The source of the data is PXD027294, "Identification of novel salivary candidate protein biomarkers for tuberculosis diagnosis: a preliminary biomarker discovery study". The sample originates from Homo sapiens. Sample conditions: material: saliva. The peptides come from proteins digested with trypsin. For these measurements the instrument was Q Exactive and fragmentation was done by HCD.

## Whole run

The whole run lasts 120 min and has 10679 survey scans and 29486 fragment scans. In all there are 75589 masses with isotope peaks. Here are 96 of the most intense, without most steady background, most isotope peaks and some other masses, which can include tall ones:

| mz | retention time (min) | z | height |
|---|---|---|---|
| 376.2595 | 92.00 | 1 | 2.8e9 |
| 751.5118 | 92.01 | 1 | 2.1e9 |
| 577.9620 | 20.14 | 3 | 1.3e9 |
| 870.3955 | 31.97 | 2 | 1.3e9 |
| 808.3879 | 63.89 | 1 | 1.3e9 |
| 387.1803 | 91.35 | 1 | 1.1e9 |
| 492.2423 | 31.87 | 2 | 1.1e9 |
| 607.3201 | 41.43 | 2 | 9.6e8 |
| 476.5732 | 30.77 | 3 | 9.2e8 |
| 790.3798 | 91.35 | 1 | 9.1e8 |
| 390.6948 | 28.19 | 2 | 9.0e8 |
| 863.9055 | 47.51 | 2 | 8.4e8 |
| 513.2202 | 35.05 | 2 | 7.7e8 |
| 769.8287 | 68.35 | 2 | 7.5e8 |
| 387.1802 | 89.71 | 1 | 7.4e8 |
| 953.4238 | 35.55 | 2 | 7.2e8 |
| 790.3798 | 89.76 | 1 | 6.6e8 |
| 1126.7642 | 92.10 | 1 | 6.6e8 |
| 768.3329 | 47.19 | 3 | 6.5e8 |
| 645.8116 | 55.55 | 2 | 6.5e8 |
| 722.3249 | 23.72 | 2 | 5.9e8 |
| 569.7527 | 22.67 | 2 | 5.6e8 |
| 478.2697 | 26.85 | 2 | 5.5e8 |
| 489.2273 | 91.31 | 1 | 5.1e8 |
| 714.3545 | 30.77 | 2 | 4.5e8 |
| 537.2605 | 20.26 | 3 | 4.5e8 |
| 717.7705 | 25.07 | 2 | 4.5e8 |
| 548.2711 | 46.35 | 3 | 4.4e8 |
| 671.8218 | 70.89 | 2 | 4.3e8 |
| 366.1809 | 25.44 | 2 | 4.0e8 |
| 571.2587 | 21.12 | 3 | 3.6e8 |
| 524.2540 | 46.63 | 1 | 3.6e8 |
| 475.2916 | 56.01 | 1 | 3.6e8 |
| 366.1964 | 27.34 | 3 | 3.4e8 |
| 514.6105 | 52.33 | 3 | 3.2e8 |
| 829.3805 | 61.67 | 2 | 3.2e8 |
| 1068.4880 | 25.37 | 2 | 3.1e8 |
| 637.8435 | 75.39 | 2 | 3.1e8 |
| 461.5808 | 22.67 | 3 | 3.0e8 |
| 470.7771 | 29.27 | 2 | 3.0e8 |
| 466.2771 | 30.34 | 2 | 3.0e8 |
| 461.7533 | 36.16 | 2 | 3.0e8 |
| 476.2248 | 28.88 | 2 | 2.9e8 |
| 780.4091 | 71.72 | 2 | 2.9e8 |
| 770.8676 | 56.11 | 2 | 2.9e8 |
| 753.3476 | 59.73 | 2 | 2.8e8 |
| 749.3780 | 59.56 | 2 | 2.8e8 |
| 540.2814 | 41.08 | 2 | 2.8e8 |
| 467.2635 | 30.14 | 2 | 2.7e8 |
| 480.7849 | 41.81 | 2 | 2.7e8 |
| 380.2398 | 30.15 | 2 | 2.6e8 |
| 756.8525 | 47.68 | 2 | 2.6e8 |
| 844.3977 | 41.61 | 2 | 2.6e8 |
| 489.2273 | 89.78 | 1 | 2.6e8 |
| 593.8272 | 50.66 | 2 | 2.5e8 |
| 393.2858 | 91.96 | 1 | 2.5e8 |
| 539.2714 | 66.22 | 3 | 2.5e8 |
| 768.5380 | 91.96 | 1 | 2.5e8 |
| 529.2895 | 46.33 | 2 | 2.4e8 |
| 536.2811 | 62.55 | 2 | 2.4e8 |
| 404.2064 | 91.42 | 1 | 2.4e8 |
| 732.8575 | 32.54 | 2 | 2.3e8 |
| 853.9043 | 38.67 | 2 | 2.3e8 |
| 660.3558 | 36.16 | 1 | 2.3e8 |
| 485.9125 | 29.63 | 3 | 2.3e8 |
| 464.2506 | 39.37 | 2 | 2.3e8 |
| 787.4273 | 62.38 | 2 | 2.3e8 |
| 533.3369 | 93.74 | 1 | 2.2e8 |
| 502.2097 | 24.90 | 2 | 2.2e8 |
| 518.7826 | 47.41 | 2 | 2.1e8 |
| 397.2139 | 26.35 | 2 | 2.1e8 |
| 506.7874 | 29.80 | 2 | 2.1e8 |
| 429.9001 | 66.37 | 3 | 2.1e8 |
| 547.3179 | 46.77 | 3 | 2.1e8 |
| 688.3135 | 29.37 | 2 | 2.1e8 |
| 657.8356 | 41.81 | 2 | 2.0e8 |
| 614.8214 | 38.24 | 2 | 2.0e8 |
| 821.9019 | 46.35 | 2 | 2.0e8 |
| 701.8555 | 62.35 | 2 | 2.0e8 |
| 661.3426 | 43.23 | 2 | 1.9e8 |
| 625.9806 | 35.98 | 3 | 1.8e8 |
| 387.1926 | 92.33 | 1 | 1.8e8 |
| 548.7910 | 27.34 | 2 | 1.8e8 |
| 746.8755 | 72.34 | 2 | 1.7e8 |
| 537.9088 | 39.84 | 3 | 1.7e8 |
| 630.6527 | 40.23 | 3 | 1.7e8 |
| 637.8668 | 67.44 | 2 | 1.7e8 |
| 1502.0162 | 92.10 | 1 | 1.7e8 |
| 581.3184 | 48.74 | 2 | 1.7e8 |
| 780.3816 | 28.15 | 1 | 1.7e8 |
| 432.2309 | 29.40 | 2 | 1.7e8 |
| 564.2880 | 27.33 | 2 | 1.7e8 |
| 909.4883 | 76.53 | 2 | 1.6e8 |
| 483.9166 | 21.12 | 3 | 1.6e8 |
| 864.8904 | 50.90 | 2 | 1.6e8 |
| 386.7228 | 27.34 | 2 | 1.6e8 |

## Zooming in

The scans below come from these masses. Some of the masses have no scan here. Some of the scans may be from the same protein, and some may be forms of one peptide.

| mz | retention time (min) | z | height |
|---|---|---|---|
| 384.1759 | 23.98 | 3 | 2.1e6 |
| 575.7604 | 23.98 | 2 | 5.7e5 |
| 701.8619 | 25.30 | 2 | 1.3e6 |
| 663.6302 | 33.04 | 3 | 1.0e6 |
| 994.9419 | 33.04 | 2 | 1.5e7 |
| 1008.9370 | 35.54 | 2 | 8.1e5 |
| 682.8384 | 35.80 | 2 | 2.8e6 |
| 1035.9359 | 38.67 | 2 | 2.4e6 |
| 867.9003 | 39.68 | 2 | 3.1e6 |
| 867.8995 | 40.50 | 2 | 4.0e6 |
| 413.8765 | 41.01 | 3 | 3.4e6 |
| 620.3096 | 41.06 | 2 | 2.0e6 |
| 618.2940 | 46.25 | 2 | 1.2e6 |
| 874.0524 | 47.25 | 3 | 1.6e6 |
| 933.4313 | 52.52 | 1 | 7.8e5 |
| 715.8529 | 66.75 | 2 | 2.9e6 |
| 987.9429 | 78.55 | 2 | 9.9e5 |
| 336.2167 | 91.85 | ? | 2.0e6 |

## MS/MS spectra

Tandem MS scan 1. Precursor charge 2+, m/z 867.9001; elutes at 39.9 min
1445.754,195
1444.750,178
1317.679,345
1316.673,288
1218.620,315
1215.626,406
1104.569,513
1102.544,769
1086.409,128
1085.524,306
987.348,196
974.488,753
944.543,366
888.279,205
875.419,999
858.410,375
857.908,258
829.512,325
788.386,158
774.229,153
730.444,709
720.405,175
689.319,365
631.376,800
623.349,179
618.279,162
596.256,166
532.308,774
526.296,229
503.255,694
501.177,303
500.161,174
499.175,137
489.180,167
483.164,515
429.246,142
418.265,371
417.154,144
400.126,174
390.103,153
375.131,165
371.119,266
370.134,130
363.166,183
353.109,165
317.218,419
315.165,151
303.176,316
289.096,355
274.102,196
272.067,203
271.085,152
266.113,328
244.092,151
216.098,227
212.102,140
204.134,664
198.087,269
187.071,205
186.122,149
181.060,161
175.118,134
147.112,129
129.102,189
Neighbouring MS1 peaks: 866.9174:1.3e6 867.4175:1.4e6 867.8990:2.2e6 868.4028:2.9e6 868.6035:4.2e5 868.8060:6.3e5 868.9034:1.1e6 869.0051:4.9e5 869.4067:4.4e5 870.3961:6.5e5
Potential peptides:
  QSS[Formyl]GENC[Carbamidomethyl]DVVVNTLGK: likely
  QS[Formyl]SGENC[Carbamidomethyl]DVVVNTLGK: long shot
Source protein: Polymeric immunoglobulin receptor (PIGR, P01833)
Identified fragments for the first candidate: 147.112: y1+, 204.134: y2+, 317.218: y3+, 418.265: y4+, 532.308: y5+, 631.376: y6+, 730.444: y7+, 829.512: y8+, 944.543: y9+, 1104.569: y10+, 1218.620: y11+, 216.098: b2+, 129.102: y1-H2O+, 186.122: y2-H2O+, 198.087: b2-H2O+, 370.134: b4-H2O+, 371.119: b4-NH3+, 499.175: b5-H2O+, 500.161: b5-NH3+, 774.229: b7-NH3+, 888.279: b8-H2O+, 987.348: b9-H2O+, 1086.409: b10-H2O+, 315.165: internal VNT, 375.131: internal C[Carbamidomethyl]DV

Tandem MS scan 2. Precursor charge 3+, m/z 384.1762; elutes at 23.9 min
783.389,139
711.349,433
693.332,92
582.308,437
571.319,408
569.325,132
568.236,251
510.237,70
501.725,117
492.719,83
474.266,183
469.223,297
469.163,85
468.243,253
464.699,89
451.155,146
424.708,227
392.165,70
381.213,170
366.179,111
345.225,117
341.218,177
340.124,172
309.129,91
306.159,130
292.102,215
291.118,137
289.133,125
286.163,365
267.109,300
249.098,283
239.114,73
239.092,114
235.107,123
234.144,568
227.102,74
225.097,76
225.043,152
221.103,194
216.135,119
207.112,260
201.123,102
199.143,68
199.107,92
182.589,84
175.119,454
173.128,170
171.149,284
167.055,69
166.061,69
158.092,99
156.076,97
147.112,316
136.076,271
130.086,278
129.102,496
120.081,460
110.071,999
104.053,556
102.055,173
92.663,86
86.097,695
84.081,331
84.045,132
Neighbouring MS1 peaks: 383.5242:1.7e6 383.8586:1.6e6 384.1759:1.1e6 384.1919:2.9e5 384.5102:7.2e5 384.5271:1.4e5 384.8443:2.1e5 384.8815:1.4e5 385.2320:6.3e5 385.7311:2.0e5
Potential peptides:
  MGNHELYMR: near certain
Source protein: Ezrin (EZR, P15311) (or a close relative)
Identified fragments: 175.119: y1+, 306.159: y2+, 469.223: y3+, 582.308: y4+, 711.349: y5+, 424.708: y6++, 510.237: y8++, 158.092: y1-NH3+, 289.133: y2-NH3+, 693.332: y5-H2O+, 501.725: y8-NH3++, 309.129: internal GNH, 84.045: immonium E-H2O, 86.097: immonium L/I, 102.055: immonium E, 104.053: immonium M, 110.071: immonium H, 136.076: immonium Y

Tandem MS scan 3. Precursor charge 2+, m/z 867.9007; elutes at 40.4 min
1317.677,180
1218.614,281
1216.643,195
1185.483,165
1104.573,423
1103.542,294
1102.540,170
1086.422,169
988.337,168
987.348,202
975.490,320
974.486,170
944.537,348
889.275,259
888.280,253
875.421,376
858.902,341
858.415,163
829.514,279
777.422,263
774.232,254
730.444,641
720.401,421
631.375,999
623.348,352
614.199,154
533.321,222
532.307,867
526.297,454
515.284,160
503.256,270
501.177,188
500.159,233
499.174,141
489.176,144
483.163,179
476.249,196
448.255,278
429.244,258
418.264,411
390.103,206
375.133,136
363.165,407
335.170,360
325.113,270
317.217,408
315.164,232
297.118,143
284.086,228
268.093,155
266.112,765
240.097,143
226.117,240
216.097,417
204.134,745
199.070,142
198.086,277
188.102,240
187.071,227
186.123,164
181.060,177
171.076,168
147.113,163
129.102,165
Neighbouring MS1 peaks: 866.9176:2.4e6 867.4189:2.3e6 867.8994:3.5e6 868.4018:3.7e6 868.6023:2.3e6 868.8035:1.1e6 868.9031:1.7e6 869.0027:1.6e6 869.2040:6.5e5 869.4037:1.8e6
Potential peptides:
  QSS[Formyl]GENC[Carbamidomethyl]DVVVNTLGK: very likely
Source protein: Polymeric immunoglobulin receptor (PIGR, P01833)
Identified fragments: 147.113: y1+, 204.134: y2+, 317.217: y3+, 418.264: y4+, 532.307: y5+, 631.375: y6+, 730.444: y7+, 829.514: y8+, 944.537: y9+, 1104.573: y10+, 1218.614: y11+, 216.097: b2+, 129.102: y1-H2O+, 186.123: y2-H2O+, 515.284: y5-NH3+, 198.086: b2-H2O+, 199.070: b2-NH3+, 499.174: b5-H2O+, 500.159: b5-NH3+, 614.199: b6-NH3+, 774.232: b7-NH3+, 888.280: b8-H2O+, 987.348: b9-H2O+, 988.337: b9-NH3+, 1086.422: b10-H2O+, 1185.483: b11-H2O+, 188.102: a2+, 858.902: precursor-H2O++, 187.071: internal GE, 315.164: internal VNT, 375.133: internal C[Carbamidomethyl]DV, 489.176: internal NC[Carbamidomethyl]DV

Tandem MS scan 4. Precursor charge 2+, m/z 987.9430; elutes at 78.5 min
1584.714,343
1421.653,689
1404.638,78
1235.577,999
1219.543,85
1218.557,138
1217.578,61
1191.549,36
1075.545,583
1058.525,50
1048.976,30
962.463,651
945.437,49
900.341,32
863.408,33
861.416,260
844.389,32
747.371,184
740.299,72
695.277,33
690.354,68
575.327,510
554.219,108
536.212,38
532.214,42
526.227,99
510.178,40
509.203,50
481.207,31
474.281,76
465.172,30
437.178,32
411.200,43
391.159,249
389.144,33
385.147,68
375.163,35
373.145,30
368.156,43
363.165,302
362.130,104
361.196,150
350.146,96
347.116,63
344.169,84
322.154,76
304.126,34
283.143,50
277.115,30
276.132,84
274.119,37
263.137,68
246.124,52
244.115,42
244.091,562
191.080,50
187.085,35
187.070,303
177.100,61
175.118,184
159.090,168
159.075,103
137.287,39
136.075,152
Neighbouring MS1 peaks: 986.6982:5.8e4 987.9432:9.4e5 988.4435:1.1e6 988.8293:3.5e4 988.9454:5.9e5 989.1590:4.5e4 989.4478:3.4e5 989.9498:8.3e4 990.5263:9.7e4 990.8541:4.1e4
Potential peptides:
  DAGFYWC[Carbamidomethyl]LTNGDTLWR: near certain
Source protein: Polymeric immunoglobulin receptor (PIGR, P01833)
Identified fragments: 175.118: y1+, 361.196: y2+, 474.281: y3+, 575.327: y4+, 690.354: y5+, 747.371: y6+, 861.416: y7+, 962.463: y8+, 1075.545: y9+, 1235.577: y10+, 1421.653: y11+, 1584.714: y12+, 187.070: b2+, 244.091: b3+, 391.159: b4+, 554.219: b5+, 740.299: b6+, 344.169: y2-NH3+, 844.389: y7-NH3+, 945.437: y8-NH3+, 1058.525: y9-NH3+, 1218.557: y10-NH3+, 1404.638: y11-NH3+, 373.145: b4-H2O+, 536.212: b5-H2O+, 159.075: a2+, 363.165: a4+, 526.227: a5+, 246.124: internal C[Carbamidomethyl]L-CO, 274.119: internal C[Carbamidomethyl]L, 276.132: internal AGF, 322.154: internal YW-CO, 347.116: internal WC[Carbamidomethyl], 350.146: internal YW, 368.156: internal GFY, 510.178: internal YWC[Carbamidomethyl], 136.075: immonium Y, 159.090: immonium W

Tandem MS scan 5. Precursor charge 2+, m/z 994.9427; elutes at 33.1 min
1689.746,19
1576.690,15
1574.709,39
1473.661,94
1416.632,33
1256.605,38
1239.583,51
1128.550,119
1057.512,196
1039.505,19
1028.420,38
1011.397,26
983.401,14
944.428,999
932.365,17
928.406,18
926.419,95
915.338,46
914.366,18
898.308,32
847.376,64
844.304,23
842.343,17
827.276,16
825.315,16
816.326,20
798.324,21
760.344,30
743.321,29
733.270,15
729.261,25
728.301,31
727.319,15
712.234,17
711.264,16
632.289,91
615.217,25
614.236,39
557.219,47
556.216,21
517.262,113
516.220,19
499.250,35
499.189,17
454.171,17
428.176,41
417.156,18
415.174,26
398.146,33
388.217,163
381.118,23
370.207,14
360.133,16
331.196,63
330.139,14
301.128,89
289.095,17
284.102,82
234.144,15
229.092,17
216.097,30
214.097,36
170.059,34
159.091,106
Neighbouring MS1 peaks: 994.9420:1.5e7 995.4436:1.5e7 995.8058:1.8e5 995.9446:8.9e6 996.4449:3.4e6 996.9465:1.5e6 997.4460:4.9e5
Potential peptides:
  WNNTGC[Carbamidomethyl]QALPSQDEGPSK: near certain
Source protein: Polymeric immunoglobulin receptor (PIGR, P01833)
Identified fragments: 234.144: y2+, 331.196: y3+, 388.217: y4+, 517.262: y5+, 632.289: y6+, 760.344: y7+, 847.376: y8+, 944.428: y9+, 1057.512: y10+, 1128.550: y11+, 1256.605: y12+, 1416.632: y13+, 1473.661: y14+, 1574.709: y15+, 301.128: b2+, 415.174: b3+, 516.220: b4+, 733.270: b6+, 932.365: b8+, 370.207: y4-H2O+, 499.250: y5-H2O+, 743.321: y7-NH3+, 926.419: y9-H2O+, 1039.505: y10-H2O+, 1239.583: y12-NH3+, 284.102: b2-NH3+, 398.146: b3-NH3+, 499.189: b4-NH3+, 556.216: b5-NH3+, 844.304: b7-NH3+, 915.338: b8-NH3+, 1028.420: b9-NH3+, 216.097: internal NT, 229.092: internal NN, 289.095: internal C[Carbamidomethyl]Q, 330.139: internal NNT, 360.133: internal C[Carbamidomethyl]QA, 417.156: internal GC[Carbamidomethyl]QA, 428.176: internal PSQD, 557.219: internal PSQDE, 614.236: internal PSQDEG, 159.091: immonium W

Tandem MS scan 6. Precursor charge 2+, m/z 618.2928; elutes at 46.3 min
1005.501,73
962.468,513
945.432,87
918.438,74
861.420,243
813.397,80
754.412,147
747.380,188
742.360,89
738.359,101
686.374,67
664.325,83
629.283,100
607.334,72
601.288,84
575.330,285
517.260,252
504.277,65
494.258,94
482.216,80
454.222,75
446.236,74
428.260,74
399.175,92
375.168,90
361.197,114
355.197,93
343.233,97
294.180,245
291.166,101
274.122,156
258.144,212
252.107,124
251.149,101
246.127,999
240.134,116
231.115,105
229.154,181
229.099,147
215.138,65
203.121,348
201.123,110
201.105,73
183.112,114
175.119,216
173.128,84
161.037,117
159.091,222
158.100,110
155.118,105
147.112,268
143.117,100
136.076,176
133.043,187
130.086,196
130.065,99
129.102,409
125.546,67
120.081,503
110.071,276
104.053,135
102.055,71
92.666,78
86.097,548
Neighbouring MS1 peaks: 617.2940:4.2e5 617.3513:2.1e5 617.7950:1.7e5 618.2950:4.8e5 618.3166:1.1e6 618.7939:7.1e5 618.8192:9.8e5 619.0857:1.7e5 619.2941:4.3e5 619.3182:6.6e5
Against scan 4, this peptide measures about 739.30 Da lighter. Recurring here: that scan's y1+, y2+, y4+, y6+, y7+ and y8+.
Potential peptides:
  C[Carbamidomethyl]LTNGDTLWR: near certain
Source protein: Polymeric immunoglobulin receptor (PIGR, P01833)
Identified fragments: 175.119: y1+, 361.197: y2+, 575.330: y4+, 747.380: y6+, 861.420: y7+, 962.468: y8+, 274.122: b2+, 375.168: b3+, 133.043: a1+, 246.127: a2+, 86.097: immonium L/I, 159.091: immonium W

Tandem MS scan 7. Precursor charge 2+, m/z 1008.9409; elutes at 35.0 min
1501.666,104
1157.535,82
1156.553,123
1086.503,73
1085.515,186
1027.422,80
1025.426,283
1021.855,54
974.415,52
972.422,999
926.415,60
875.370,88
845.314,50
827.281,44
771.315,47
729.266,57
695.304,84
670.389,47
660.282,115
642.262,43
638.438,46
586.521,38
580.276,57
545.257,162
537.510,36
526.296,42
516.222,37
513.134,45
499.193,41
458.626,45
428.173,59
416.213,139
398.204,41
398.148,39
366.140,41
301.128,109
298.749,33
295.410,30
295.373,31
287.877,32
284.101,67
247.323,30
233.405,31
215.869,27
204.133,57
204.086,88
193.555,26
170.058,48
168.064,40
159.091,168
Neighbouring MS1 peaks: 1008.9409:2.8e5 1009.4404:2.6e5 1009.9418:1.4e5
Compared with scan 5, this peptide measures about 28.00 Da heavier. Recurring here: that scan's b2+ and b4+. Moved by the same mass: scan 5's y4+ to 416.213, y5+ to 545.257, y6+ to 660.282, y8+ to 875.370, y9+ to 972.422.
Potential peptides:
  WNNTGC[Carbamidomethyl]QALPSQDEGPS[Formyl]K: very likely
Source protein: Polymeric immunoglobulin receptor (PIGR, P01833)
Identified fragments: 416.213: y4+, 545.257: y5+, 660.282: y6+, 875.370: y8+, 972.422: y9+, 1085.515: y10+, 1156.553: y11+, 1501.666: y14+, 301.128: b2+, 516.222: b4+, 398.204: y4-H2O+, 642.262: y6-H2O+, 771.315: y7-NH3+, 284.101: b2-NH3+, 398.148: b3-NH3+, 499.193: b4-NH3+, 1027.422: b9-H2O+, 159.091: immonium W

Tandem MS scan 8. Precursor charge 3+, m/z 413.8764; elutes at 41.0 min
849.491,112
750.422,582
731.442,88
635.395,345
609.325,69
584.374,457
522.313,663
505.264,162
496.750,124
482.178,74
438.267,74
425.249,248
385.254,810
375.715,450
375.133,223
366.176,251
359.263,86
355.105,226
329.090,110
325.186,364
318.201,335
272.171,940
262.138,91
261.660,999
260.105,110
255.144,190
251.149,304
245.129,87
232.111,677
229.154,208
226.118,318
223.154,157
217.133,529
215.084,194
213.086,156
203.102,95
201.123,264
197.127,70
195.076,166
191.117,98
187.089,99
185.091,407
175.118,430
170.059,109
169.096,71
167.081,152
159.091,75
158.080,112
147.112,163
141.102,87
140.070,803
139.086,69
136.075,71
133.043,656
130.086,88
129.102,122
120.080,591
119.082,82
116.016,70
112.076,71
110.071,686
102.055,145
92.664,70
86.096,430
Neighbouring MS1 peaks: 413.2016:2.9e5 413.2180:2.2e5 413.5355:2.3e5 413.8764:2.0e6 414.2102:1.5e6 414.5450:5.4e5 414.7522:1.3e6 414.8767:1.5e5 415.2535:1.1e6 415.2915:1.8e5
Potential peptides:
  ETC[Carbamidomethyl]VDLHLPR: near certain
Source protein: Serpin B4 (SERPINB4, P48594)
Identified fragments: 175.118: y1+, 272.171: y2+, 385.254: y3+, 522.313: y4+, 261.660: y4++, 635.395: y5+, 318.201: y5++, 750.422: y6+, 375.715: y6++, 849.491: y7+, 425.249: y7++, 505.264: y8++, 255.144: y2-NH3+, 496.750: y8-NH3++, 213.086: b2-H2O+, 102.055: a1+, 203.102: a2+, 223.154: internal LH-CO, 232.111: internal C[Carbamidomethyl]V-CO, 251.149: internal LH, 260.105: internal C[Carbamidomethyl]V, 366.176: internal DLH, 375.133: internal C[Carbamidomethyl]VD, 86.096: immonium L/I, 110.071: immonium H, 133.043: immonium C(cam)

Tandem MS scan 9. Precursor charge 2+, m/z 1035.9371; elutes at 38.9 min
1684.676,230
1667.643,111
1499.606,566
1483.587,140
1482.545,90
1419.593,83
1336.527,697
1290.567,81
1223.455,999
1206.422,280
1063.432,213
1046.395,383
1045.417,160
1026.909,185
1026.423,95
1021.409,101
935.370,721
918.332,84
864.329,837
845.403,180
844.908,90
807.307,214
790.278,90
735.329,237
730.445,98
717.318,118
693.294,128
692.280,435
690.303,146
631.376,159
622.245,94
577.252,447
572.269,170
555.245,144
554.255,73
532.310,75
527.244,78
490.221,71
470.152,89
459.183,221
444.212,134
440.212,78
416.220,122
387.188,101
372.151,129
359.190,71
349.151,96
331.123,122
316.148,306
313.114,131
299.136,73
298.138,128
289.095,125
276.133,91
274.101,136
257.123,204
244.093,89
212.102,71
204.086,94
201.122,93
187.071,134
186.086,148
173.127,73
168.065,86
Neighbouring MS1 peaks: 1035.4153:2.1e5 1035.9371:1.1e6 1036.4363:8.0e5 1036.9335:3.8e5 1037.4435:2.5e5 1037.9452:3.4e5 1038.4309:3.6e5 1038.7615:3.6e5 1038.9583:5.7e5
Potential peptides:
  LSDAGQYLC[Carbamidomethyl]QAGDDSNS[Formyl]NK: likely
  LSDAGQYLC[Carbamidomethyl]QAGDDS[Formyl]NSNK: long shot
Source protein: Polymeric immunoglobulin receptor (PIGR, P01833)
Identified fragments for the first candidate: 490.221: y4+, 577.252: y5+, 692.280: y6+, 807.307: y7+, 864.329: y8+, 935.370: y9+, 1063.432: y10+, 1223.455: y11+, 1336.527: y12+, 1499.606: y13+, 1684.676: y15+, 201.122: b2+, 316.148: b3+, 387.188: b4+, 444.212: b5+, 572.269: b6+, 735.329: b7+, 790.278: y7-NH3+, 918.332: y9-NH3+, 459.183: y9-H2O++, 1045.417: y10-H2O+, 1046.395: y10-NH3+, 1206.422: y11-NH3+, 1667.643: y15-NH3+, 298.138: b3-H2O+, 554.255: b6-H2O+, 555.245: b6-NH3+, 717.318: b7-H2O+, 173.127: a2+, 359.190: a4+, 186.086: internal GQ, 187.071: internal DA, 244.093: internal DAG, 257.123: internal AGQ, 274.101: internal SDA, 289.095: internal C[Carbamidomethyl]Q, 331.123: internal SDAG, 349.151: internal GQY, 372.151: internal DAGQ

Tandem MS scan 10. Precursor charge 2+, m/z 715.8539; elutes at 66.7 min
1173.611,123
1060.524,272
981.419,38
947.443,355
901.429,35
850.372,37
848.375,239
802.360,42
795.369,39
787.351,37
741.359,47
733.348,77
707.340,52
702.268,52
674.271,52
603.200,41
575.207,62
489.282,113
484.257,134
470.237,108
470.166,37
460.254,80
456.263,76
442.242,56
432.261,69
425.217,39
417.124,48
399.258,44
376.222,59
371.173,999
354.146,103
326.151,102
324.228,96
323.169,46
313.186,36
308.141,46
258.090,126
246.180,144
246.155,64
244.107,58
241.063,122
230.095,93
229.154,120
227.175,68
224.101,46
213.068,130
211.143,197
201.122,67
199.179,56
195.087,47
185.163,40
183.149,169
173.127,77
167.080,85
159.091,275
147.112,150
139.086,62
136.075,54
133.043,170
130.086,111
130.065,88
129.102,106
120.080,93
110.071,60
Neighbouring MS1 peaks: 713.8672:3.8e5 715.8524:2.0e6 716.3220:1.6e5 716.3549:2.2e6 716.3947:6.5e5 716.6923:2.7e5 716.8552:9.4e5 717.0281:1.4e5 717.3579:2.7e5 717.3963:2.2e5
Potential peptides:
  C[Carbamidomethyl]PLLVDS[Formyl]EGWVK: very likely
Source protein: Polymeric immunoglobulin receptor (PIGR, P01833)
Identified fragments: 147.112: y1+, 246.180: y2+, 432.261: y3+, 489.282: y4+, 733.348: y6+, 848.375: y7+, 947.443: y8+, 1060.524: y9+, 1173.611: y10+, 258.090: b2+, 371.173: b3+, 484.257: b4+, 129.102: y1-H2O+, 130.086: y1-NH3+, 229.154: y2-NH3+, 795.369: b7-H2O+, 133.043: a1+, 230.095: a2+, 456.263: a4+, 707.340: precursor-NH3++, 183.149: internal PL-CO, 199.179: internal LL-CO, 211.143: internal PL, 227.175: internal LL, 244.107: internal GW, 324.228: internal PLL, 417.124: internal DS[Formyl]EG, 159.091: immonium W

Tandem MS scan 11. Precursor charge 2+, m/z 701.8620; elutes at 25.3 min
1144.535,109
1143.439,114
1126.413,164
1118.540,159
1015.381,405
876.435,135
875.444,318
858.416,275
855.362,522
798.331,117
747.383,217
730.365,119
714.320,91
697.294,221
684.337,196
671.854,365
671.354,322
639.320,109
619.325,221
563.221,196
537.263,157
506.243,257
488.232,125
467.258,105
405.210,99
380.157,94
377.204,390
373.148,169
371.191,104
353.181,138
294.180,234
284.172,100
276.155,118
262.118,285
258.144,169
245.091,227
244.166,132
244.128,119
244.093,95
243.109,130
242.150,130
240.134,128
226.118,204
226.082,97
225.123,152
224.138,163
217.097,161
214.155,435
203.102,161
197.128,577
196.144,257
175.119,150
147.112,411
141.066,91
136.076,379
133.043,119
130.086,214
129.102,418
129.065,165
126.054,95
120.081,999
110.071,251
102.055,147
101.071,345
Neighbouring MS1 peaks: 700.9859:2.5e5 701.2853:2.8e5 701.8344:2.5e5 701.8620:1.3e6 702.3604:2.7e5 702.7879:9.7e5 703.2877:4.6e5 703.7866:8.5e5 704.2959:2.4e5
Potential peptides:
  QLER[Deamidated]QQLETEK: near certain
Source protein: Ezrin (EZR, P15311)
Identified fragments: 147.112: y1+, 276.155: y2+, 377.204: y3+, 506.243: y4+, 619.325: y5+, 747.383: y6+, 875.444: y7+, 242.150: b2+, 371.191: b3+, 129.102: y1-H2O+, 130.086: y1-NH3+, 258.144: y2-H2O+, 488.232: y4-H2O+, 730.365: y6-NH3+, 858.416: y7-NH3+, 1144.535: y9-NH3+, 224.138: b2-H2O+, 225.123: b2-NH3+, 353.181: b3-H2O+, 101.071: a1+, 214.155: a2+, 102.055: immonium E

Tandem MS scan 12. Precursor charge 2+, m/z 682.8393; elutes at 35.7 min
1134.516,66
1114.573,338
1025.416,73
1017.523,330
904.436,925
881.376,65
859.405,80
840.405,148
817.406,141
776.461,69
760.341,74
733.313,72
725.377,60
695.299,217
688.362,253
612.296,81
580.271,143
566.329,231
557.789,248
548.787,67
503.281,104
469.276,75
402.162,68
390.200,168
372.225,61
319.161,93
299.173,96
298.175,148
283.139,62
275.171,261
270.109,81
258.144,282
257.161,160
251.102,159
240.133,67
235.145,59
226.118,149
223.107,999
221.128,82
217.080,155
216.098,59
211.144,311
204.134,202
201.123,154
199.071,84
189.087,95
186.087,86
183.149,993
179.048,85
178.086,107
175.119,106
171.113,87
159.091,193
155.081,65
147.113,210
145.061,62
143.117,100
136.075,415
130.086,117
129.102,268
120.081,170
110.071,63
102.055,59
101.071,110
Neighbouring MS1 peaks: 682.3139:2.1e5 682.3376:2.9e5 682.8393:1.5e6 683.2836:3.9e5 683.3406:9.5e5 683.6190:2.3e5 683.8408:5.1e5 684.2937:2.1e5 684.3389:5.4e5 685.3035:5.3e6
Potential peptides:
  SYPLSEGQLDQK: near certain
Source protein: Liver carboxylesterase 1 (CES1, P23141)
Identified fragments: 147.113: y1+, 275.171: y2+, 390.200: y3+, 503.281: y4+, 688.362: y6+, 817.406: y7+, 904.436: y8+, 1017.523: y9+, 1114.573: y10+, 557.789: y10++, 251.102: b2+, 129.102: y1-H2O+, 130.086: y1-NH3+, 257.161: y2-H2O+, 258.144: y2-NH3+, 548.787: y10-H2O++, 223.107: a2+, 183.149: internal PL-CO, 186.087: internal GQ, 189.087: internal SE-CO, 199.071: internal SE-H2O, 201.123: internal LS, 211.144: internal PL, 217.080: internal SE, 298.175: internal PLS, 299.173: internal GQL, 402.162: internal SEGQ, 612.296: internal PLSEGQ, 101.071: immonium Q, 102.055: immonium E, 136.075: immonium Y

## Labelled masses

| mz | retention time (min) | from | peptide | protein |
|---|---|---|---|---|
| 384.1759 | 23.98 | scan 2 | MGNHELYMR | EZR (or a close relative) |
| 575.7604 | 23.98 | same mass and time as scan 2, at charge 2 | MGNHELYMR | EZR (or a close relative) |
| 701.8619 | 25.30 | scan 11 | QLER[Deamidated]QQLETEK | EZR |
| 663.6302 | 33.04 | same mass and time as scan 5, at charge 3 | WNNTGC[Carbamidomethyl]QALPSQDEGPSK | PIGR |
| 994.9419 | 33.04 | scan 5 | WNNTGC[Carbamidomethyl]QALPSQDEGPSK | PIGR |
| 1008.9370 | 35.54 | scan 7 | WNNTGC[Carbamidomethyl]QALPSQDEGPS[Formyl]K | PIGR |
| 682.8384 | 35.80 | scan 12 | SYPLSEGQLDQK | CES1 |
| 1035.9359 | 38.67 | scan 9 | LSDAGQYLC[Carbamidomethyl]QAGDDSNS[Formyl]NK (site uncertain) | PIGR |
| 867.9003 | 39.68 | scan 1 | QSS[Formyl]GENC[Carbamidomethyl]DVVVNTLGK (site uncertain) | PIGR |
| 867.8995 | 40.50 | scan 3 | QSS[Formyl]GENC[Carbamidomethyl]DVVVNTLGK | PIGR |
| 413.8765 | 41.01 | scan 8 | ETC[Carbamidomethyl]VDLHLPR | SERPINB4 |
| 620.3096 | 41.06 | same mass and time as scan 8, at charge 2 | ETC[Carbamidomethyl]VDLHLPR | SERPINB4 |
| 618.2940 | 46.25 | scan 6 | C[Carbamidomethyl]LTNGDTLWR | PIGR |
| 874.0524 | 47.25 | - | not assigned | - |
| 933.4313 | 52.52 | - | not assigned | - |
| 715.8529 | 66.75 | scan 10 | C[Carbamidomethyl]PLLVDS[Formyl]EGWVK | PIGR |
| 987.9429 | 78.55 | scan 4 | DAGFYWC[Carbamidomethyl]LTNGDTLWR | PIGR |
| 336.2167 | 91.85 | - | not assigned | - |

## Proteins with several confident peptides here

- Scans 1, 3, 4, 5, 6, 7, 9 and 10: 6 peptides of Polymeric immunoglobulin receptor (PIGR, P01833). These scans cover residues 212-230, 273-288, 395-406, 435-450 and 498-515 of its 764 residues.
- Scans 2 and 11: 2 peptides of Ezrin (EZR, P15311). These scans cover residues 285-293 and 317-327 of its 586 residues. 1 of the peptides could also come from a close relative.